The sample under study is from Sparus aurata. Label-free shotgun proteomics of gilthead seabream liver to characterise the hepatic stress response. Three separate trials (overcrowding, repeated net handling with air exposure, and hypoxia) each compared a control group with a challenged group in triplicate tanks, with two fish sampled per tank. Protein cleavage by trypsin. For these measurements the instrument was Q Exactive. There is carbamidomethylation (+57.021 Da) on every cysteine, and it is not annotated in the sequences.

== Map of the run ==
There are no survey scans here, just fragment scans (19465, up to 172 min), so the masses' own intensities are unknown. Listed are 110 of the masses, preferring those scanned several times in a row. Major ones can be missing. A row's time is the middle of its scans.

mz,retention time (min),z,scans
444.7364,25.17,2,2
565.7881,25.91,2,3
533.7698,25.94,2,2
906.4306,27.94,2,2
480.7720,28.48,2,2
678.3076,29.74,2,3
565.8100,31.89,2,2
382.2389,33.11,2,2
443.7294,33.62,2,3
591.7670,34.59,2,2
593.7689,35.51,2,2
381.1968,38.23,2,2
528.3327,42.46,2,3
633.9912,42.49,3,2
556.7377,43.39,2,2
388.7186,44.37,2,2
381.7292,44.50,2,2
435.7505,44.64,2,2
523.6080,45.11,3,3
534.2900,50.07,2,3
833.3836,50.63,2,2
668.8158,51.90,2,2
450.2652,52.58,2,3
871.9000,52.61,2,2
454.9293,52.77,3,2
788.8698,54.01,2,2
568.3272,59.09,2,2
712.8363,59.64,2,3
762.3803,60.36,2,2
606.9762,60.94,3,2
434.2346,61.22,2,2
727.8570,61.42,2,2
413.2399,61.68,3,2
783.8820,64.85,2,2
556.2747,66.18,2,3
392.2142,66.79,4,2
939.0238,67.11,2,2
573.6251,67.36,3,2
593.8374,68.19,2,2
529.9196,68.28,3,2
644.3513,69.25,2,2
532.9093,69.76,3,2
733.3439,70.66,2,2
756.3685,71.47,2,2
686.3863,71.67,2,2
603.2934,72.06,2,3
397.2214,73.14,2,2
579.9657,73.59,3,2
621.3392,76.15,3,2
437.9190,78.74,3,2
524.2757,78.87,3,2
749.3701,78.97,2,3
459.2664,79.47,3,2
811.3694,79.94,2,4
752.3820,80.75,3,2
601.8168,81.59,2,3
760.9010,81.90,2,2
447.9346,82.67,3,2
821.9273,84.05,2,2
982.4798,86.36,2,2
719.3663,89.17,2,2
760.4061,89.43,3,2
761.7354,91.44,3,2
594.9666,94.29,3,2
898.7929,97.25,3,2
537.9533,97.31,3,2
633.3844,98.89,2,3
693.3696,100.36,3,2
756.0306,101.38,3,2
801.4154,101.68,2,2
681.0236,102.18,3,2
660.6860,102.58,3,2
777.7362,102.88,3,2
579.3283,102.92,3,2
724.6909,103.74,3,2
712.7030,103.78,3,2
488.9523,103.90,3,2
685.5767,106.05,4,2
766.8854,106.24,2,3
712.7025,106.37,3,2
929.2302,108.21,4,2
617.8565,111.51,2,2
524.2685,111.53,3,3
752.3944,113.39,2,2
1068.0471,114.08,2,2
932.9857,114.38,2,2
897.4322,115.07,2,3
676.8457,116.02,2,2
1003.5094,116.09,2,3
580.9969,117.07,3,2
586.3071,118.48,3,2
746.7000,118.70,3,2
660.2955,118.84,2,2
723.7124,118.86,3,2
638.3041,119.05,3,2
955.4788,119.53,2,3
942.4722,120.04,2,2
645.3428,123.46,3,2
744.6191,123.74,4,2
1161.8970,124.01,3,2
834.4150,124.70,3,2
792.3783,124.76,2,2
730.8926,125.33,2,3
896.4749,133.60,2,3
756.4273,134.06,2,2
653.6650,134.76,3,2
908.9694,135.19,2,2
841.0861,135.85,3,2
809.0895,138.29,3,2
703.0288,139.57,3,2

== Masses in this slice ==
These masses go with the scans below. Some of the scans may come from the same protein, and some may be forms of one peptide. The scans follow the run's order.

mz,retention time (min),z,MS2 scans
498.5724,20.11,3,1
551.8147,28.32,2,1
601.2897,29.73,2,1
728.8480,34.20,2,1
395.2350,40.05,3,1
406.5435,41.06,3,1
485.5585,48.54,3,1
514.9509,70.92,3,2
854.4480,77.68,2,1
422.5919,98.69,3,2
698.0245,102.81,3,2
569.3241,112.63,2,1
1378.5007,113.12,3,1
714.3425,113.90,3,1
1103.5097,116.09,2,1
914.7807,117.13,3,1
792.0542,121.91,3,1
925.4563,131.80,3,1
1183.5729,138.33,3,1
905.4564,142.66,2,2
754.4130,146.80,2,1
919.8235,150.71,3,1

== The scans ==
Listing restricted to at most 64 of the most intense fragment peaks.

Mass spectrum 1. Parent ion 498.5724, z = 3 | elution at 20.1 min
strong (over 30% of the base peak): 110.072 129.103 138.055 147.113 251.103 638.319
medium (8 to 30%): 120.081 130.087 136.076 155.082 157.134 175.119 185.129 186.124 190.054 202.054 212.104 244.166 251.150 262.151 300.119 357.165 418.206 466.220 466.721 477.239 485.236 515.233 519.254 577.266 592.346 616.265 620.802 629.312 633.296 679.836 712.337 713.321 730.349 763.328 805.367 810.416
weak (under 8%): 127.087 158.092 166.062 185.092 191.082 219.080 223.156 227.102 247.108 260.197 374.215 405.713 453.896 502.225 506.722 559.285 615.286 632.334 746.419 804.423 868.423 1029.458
Fragment ions:
638.319	y11 2+
519.254	y4
175.119	y1
262.151	y2
155.082	b2-CH4SO
477.239	precursor-CH4SO 3+
212.104	b3-CH4SO
629.312	y11-H2O 2+
559.285	y9 2+
219.080	b2
632.334	y5
158.092	y1-NH3
502.225	y4-NH3
Possible sequences:
1) AM[Oxidation]GTAREELQESR, very high, 99%

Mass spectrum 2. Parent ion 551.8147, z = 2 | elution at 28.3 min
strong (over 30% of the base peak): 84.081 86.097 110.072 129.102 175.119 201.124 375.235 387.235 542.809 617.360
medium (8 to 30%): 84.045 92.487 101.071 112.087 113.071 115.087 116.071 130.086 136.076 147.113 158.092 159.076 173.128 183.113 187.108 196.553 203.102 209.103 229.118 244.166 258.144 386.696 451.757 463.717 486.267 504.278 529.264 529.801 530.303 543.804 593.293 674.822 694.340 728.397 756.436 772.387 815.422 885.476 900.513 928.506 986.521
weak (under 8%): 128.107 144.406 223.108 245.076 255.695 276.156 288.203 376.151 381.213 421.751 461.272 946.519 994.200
Fragment ions:
175.119	y1
201.124	b2
86.097	L/I immonium
387.235	y6 2+
542.809	precursor-H2O 2+
375.235	y3
617.360	y5
728.397	b6
173.128	a2
885.476	y7-NH3
815.422	b7
158.092	y1-NH3
928.506	b8
183.113	b2-H2O
986.521	y8-NH3
900.513	a8
84.045	E-H2O immonium
112.087	R-NH3 immonium
451.757	y7 2+
486.267	b4
756.436	y6-NH3
504.278	y4
288.203	y2
Possible sequences:
1) VTERLESLR, very high, 99%

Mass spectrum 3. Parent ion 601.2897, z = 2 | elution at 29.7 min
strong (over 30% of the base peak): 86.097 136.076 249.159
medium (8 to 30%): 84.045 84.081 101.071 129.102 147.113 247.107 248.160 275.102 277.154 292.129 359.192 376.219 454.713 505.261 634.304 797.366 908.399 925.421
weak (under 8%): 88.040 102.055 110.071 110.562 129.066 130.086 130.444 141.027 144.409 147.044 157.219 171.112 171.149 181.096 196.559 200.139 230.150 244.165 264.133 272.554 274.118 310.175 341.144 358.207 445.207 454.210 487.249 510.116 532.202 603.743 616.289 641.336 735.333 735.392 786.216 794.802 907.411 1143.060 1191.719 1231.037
Fragment ions:
136.076	Y immonium
249.159	a2
86.097	L/I immonium
797.366	y6
101.071	Q immonium
908.399	y7-NH3
84.045	E-H2O immonium
634.304	y5
505.261	y4
84.081	K-NH3 immonium
147.113	y1
925.421	y7
129.102	y1-H2O
277.154	b2
292.129	internal YQ
248.160	y2
376.219	y3
359.192	y3-NH3
454.713	y7-H2O 2+ isotope
454.210	y7-H2O 2+
358.207	y3-H2O
130.086	y1-NH3
102.055	E immonium
487.249	y4-H2O
907.411	y7-H2O
616.289	y5-H2O
264.133	internal YQ-CO
230.150	y2-H2O
Possible sequences:
1) LYQYEEQTK, very high, 99%

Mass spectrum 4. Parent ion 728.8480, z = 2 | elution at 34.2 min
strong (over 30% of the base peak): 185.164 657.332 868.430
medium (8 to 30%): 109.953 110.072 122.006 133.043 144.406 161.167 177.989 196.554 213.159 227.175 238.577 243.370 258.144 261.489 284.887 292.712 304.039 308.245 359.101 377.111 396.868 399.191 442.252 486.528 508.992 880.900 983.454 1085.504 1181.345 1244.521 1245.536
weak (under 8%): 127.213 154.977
Fragment ions:
868.430	y7
185.164	a2
657.332	y5
213.159	b2
377.111	internal CTD
133.043	C(cam) immonium
359.101	internal CTD-H2O
1245.536	y10 isotope
983.454	y8
1244.521	y10
258.144	y2-H2O
110.072	H immonium
Possible sequences:
1) VICTDPNPHFEK, high, 90%

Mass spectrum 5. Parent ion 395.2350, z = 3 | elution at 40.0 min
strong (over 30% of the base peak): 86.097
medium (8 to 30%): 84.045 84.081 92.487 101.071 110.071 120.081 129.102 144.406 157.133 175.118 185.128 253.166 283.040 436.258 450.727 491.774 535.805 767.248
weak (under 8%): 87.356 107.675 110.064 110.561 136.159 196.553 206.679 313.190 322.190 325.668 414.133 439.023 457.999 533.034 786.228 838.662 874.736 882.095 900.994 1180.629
Fragment ions:
86.097	L/I immonium
491.774	y8-NH3 2+
535.805	y9 2+
84.045	Q-NH3 immonium
157.133	a2
175.118	y1
436.258	y7 2+
101.071	Q immonium
185.128	b2
313.190	b3
Possible sequences:
1) LAQALQDLRR, high, 90%

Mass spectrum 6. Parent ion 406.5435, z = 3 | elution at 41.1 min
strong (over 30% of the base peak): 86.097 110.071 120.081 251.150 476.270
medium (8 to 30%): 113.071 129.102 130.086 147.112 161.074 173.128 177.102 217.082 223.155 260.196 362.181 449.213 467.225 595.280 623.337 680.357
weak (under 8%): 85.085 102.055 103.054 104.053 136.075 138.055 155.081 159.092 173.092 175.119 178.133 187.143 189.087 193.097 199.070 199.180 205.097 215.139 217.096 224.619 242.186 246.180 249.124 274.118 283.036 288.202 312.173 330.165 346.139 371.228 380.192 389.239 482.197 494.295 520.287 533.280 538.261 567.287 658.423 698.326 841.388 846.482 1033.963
Fragment ions:
120.081	F immonium
86.097	L/I immonium
110.071	H immonium
251.150	b2
476.270	y4
260.196	y2
147.112	y1
129.102	y1-H2O
467.225	b4
177.102	internal GF-CO
449.213	b4-H2O
223.155	a2
130.086	y1-NH3
362.181	b3-H2O
623.337	y5
217.082	internal ES
680.357	y6
595.280	b6
371.228	y3-H2O
189.087	internal ES-CO
102.055	E immonium
380.192	b3
312.173	y5 2+
242.186	y2-H2O
538.261	b5
567.287	a6
330.165	internal LES
389.239	y3
205.097	internal GF
199.070	internal ES-H2O
Possible sequences:
1) HLESAGFSELK, very high, 99%

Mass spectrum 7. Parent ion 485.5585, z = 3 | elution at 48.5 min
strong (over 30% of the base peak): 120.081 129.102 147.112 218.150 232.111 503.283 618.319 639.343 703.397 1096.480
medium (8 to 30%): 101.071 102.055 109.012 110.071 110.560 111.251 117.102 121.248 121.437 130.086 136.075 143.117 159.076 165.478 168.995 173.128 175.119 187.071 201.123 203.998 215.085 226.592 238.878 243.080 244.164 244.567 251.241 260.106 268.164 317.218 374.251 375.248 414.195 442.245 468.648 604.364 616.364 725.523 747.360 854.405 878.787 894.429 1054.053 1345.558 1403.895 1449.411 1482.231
Fragment ions:
120.081	F immonium
232.111	a2
129.102	y1-H2O
1096.480	y9
618.319	y5
147.112	y1
260.106	b2
102.055	E immonium
894.429	y7
130.086	y1-NH3
747.360	y6
374.251	y3
Possible sequences:
1) VCVSDFEDEARK, very high, 99%
Likely interfering peptide: VKGEAPGLSIGEVAK, 3+, precursor 485.61. Ions: y2 218.150, y3 317.218, y5 503.283, y6 616.364, b7 639.343, y7 703.397

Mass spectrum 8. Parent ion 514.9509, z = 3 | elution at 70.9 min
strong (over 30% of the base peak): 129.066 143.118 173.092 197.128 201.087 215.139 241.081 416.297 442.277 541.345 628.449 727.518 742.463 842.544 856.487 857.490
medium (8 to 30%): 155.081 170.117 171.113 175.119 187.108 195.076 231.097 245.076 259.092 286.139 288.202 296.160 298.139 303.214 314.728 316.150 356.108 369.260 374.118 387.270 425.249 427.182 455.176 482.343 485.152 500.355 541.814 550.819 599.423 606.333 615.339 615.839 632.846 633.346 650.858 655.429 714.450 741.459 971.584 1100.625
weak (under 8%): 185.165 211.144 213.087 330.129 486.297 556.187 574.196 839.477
Fragment ions:
628.449	y5
215.139	a2
416.297	y3
727.518	y6
842.544	y7
971.584	y8
541.814	y9-H2O 2+
1100.625	y9
550.819	y9 2+
606.333	y10-H2O 2+
303.214	y2
650.858	y11 2+
356.108	internal EED-H2O
615.839	y10 2+ isotope
296.160	b3-H2O
374.118	internal EED
314.728	y5 2+
482.343	internal LVLR
615.339	y10 2+
369.260	internal VLR
330.129	internal AEE
486.297	y8 2+
Possible sequences:
1) EIAEEEDVLVLRK, very high, 99%

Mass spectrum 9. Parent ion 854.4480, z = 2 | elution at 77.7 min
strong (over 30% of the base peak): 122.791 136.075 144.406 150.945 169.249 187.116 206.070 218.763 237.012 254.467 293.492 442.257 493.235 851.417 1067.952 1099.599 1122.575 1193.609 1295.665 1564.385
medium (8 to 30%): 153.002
Fragment ions:
1122.575	y12
1193.609	y13
851.417	y9
493.235	y5
Possible sequences:
1) AASALTAGTLTSLGGSSSR, low, 60%
2) something else, low, 40%

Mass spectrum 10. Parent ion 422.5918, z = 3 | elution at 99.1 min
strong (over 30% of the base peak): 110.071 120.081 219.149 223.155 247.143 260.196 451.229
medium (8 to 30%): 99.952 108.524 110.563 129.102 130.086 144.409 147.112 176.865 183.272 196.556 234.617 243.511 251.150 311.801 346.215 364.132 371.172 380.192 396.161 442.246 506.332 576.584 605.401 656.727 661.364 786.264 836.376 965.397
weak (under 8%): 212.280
Fragment ions:
451.229	b4
120.081	F immonium
247.143	internal VF
219.149	internal VF-CO
110.071	H immonium
260.196	y2
223.155	a2
506.332	y4
251.150	b2
147.112	y1
129.102	y1-H2O
380.192	b3
605.401	y5
661.364	b6
130.086	y1-NH3
346.215	internal VFV
Possible sequences:
1) HIEAPLVFVIK, very high, 99%

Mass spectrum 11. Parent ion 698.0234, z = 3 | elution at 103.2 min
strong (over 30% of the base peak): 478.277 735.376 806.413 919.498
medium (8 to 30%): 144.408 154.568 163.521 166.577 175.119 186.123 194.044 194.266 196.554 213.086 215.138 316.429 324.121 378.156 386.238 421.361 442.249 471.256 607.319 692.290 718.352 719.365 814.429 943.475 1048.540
Fragment ions:
806.413	y7
735.376	y6
919.498	y8
478.277	y4
607.319	y5
175.119	y1
1048.540	y9
814.429	b8
186.123	internal GK
943.475	b9
718.352	y6-NH3
Possible sequences:
1) LGKVDATEETELAQEFGVR, very high, 99%

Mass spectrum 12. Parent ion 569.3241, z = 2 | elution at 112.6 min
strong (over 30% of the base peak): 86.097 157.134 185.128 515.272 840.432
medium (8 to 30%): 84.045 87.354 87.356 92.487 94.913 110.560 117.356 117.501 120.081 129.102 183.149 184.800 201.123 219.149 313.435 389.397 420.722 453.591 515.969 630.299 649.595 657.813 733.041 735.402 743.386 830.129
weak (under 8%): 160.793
Fragment ions:
86.097	L/I immonium
515.272	y4
157.134	a2
840.432	y7
185.128	b2
420.722	y7 2+
743.386	y6
630.299	y5
Possible sequences:
1) AILPIDGPWR, very high, 99%

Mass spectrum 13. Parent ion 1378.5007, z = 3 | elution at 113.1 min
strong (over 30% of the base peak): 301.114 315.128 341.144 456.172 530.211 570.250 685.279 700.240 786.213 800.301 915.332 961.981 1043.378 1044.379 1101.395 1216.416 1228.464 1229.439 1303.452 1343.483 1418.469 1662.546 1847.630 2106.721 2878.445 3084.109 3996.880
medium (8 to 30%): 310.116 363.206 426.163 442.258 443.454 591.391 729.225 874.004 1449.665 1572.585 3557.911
Fragment ions:
1101.395	y10
1044.379	y9
301.114	b4
456.172	internal PAGDD
1662.546	y15
1303.452	y12
1343.483	b14
570.250	y5
1216.416	y11
341.144	internal PAGD
800.301	y7
915.332	y8
1228.464	b13
685.279	y6
1847.630	y17
315.128	internal EGQ
1418.469	y13
310.116	internal DGH
Possible sequences:
1) DGGAPAGDDEDDLDADDLDGVEEGQDEDSDGEDDDGHDEL, high, 90%

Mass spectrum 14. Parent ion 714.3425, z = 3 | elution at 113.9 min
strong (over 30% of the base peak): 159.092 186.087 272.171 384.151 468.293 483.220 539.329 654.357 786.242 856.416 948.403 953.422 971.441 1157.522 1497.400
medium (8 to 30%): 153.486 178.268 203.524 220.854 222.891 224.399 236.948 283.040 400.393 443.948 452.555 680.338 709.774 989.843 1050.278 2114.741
Fragment ions:
159.092	W immonium
539.329	y5
468.293	y4
971.441	y9
856.416	y8
272.171	y2
483.220	b5-H2O
1157.522	y10
384.151	b4-H2O
654.357	y6
186.087	internal GQ
Possible sequences:
1) ESGQVQIELWDSDDAPVPR, high, 90%

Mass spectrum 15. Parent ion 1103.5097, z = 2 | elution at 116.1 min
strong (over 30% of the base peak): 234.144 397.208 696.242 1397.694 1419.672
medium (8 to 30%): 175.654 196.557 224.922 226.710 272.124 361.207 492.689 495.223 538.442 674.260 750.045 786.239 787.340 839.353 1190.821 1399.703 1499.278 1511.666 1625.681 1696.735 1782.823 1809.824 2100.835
Fragment ions:
1419.672	y13
397.208	y3
234.144	y2
1625.681	b16
1696.735	b17
787.340	b8
1809.824	b18
674.260	b7
272.124	b3
Possible sequences:
1) AAEATDDIPYAIAADDAIYSK, carrying a sodium ion in place of a proton (+21.982 Da) at an undetermined site, low, 40%
2) something else, low, 60%

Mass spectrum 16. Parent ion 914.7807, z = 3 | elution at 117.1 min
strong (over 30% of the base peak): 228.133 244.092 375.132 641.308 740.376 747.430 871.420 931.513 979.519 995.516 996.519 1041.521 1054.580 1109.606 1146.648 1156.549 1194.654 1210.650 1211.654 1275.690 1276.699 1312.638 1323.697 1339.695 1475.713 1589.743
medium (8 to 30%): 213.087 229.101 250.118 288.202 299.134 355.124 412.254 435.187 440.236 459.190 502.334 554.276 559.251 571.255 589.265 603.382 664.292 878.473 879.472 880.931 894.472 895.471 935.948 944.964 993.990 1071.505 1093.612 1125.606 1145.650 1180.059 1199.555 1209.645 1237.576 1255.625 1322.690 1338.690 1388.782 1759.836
Fragment ions:
871.420	y8
1041.521	y10
1312.638	y13
1156.549	y11
641.308	y6
1589.743	y15
740.376	y7
1475.713	y14
440.236	y4
1180.059	y23 2+
1255.625	y12
1759.836	y17
554.276	y5
993.990	y19 2+
935.948	y18-NH3 2+
435.187	internal YGVD
Possible sequences:
1) GVLNGEDAVQAVNYGVDGIMVSNHGAR, very high, 99%
Likely interfering peptide: GGEMIETLTM[Oxidation]GSTTLIR, 2+, precursor 913.46. Ions: b3 244.092, y2 288.202, b4 375.132, y4 502.334, y5 603.382, y7 747.430, y8 894.472, y9 995.516, y11 1209.645, y12 1338.690

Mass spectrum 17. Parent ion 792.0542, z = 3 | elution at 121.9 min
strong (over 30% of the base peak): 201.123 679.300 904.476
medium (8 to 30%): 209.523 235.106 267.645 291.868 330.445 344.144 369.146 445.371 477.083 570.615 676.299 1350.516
Fragment ions:
201.123	a2
904.476	y8
679.300	b11 2+
344.144	b3
Possible sequences:
1) DIDFLKEEDHDLPLSEVMTK, low, 60%
2) something else, low, 40%

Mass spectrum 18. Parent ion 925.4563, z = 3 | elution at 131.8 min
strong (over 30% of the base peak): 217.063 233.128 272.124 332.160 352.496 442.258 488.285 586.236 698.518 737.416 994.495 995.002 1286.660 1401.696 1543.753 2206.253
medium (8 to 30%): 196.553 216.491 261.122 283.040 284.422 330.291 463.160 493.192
Fragment ions:
272.124	b3
332.160	internal PYA
1543.753	y14
1286.660	y11
994.495	y18 2+
1401.696	y12
737.416	y6
Possible sequences:
1) AAEATDDIPYAIAADDAIYSKFEVSK, low, 60%
2) something else, low, 40%

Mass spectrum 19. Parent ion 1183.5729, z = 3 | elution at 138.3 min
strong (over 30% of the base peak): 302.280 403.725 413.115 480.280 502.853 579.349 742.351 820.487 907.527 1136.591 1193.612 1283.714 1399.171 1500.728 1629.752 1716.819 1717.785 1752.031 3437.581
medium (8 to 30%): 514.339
Fragment ions:
1193.612	y12
1500.728	y15
480.280	y4
579.349	y5
1629.752	y16
1716.819	y17
907.527	y9
820.487	y8
1136.591	y11
742.351	b14-H2O 2+
Possible sequences:
1) LPQHLSMSNFSTASLAFSEGSYGNDSGLAVYVAK, high, 90%

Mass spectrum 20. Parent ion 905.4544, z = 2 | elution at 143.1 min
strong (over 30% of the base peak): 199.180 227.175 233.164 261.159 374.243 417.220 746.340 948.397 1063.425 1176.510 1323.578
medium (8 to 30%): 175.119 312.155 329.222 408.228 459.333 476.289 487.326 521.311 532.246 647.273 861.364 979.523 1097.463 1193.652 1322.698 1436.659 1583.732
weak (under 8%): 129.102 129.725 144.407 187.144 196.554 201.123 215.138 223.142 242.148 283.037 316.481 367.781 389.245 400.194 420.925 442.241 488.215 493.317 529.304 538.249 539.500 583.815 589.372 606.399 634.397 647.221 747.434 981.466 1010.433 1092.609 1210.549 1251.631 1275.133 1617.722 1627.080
Fragment ions:
1323.578	y11
374.243	b3
227.175	b2
1063.425	y9
1176.510	y10
948.397	y8
233.164	internal LF-CO
261.159	internal LF
199.180	a2
417.220	y3
746.340	y6
532.246	y4
521.311	internal LFIF
647.273	y5
1436.659	y12
408.228	internal FIF
861.364	y7
487.326	b4
175.119	y1
1583.732	y13
459.333	a4
634.397	b5
606.399	a5
400.194	y3-NH3
Possible sequences:
1) ILFIFIDSDVDDNQR, very high, 99%

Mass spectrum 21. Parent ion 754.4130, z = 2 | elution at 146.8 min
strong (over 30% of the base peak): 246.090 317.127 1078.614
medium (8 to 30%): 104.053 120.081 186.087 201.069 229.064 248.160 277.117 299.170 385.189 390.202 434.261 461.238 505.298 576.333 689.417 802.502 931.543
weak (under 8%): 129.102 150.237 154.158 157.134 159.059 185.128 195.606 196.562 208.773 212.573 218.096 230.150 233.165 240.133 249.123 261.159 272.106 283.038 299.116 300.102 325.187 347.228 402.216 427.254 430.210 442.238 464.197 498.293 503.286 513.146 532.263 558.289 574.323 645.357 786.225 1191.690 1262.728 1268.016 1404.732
Fragment ions:
317.127	b3
246.090	b2
1078.614	y10
104.053	M immonium
689.417	y7
576.333	y6
434.261	y4
931.543	y9
802.502	y8
505.298	y5
390.202	internal IFE
277.117	internal FE
120.081	F immonium
248.160	y2
186.087	internal NA
299.170	internal NAI
461.238	internal AIFE
229.064	b2-NH3
402.216	a4
503.286	internal IFEI
1191.690	y11
1262.728	y12
129.102	y1-H2O
430.210	b4
347.228	y3
233.165	internal IF-CO
185.128	internal AI
261.159	internal IF
218.096	a2
299.116	b3-H2O
427.254	internal EIIA
230.150	y2-H2O
157.134	internal AI-CO
300.102	b3-NH3
249.123	internal FE-CO
Possible sequences:
1) MNAIFEIIAASVTK, very high, 99%

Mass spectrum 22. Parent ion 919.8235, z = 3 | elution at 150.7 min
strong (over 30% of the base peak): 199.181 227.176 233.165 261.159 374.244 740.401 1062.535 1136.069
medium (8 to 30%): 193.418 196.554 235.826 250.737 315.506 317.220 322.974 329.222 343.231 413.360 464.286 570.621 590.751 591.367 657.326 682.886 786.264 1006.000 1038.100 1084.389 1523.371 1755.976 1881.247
Fragment ions:
227.176	b2
374.244	b3
199.181	a2
233.165	internal LF-CO
261.159	internal LF
1136.069	y19 2+
1062.535	y18 2+
740.401	y6
464.286	y4
317.220	y3
1006.000	y17 2+
682.886	y11 2+
Possible sequences:
1) ILFIFIDSDVDDNQRILEFFGLK, high, 90%

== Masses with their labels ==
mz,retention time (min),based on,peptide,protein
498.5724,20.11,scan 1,AM[Oxidation]GTAREELQESR,LMNB2
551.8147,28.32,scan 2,VTERLESLR,apoa1
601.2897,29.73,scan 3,LYQYEEQTK,EZR
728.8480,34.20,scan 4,VICTDPNPHFEK,TMT1A
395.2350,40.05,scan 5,LAQALQDLRR,LMNB2
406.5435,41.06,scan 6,HLESAGFSELK,TMT1A
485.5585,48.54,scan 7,VCVSDFEDEARK,hao1
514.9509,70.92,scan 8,EIAEEEDVLVLRK,P4HB
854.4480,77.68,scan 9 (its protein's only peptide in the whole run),AASALTAGTLTSLGGSSSR (uncertain),"LRRFIP1, if the peptide is right (rests on one peptide)"
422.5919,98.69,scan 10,HIEAPLVFVIK,TMT1A
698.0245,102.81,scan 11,LGKVDATEETELAQEFGVR,P4HB
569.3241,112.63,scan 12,AILPIDGPWR,Selenoprotein J (A0A671UJ02)
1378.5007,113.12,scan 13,DGGAPAGDDEDDLDADDLDGVEEGQDEDSDGEDDDGHDEL,P4HB
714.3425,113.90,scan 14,ESGQVQIELWDSDDAPVPR,grhprb
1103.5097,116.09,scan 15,AAEATDDIPYAIAADDAIYSK with a sodium ion in place of a proton (+21.982 Da); the site is not settled (only a guess),"P4HB, if the peptide is right"
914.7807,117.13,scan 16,GVLNGEDAVQAVNYGVDGIMVSNHGAR,hao1
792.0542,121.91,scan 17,DIDFLKEEDHDLPLSEVMTK (uncertain),"IMPDH2, if the peptide is right"
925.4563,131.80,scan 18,AAEATDDIPYAIAADDAIYSKFEVSK (uncertain),"P4HB, if the peptide is right"
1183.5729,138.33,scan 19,LPQHLSMSNFSTASLAFSEGSYGNDSGLAVYVAK,hao1
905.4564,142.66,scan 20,ILFIFIDSDVDDNQR,P4HB
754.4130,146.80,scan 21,MNAIFEIIAASVTK,apoa1
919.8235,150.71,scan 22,ILFIFIDSDVDDNQRILEFFGLK,P4HB

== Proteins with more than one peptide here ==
- Scans 1 and 5: 2 peptides of Lamin B2 (LMNB2, A0A671Y0Q6). These scans cover residues 239-248 and 282-294 of its 574 residues.
- Scans 2 and 21: 2 peptides of Apolipoprotein A-I (apoa1, O42175). These scans cover residues 194-202 and 246-259 of its 260 residues.
- Scans 4, 6 and 10: 3 peptides of Thiol methyltransferase 1A (TMT1A, A0A671XVH7). These scans cover residues 93-104, 210-220 and 223-233 of its 242 residues.
- Scans 7, 16 and 19: 3 peptides of (S)-2-hydroxy-acid oxidase (hao1, A0A671VAE1). These scans cover residues 6-17, 182-215 and 241-267 of its 373 residues.
- Scans 8, 11, 13, 20 and 22: 5 peptides of Protein disulfide-isomerase (P4HB, A0A671TLY7). These scans cover residues 17-29, 77-95, 284-306 and 474-513 of its 513 residues. Scans 15 and 18 may belong here too.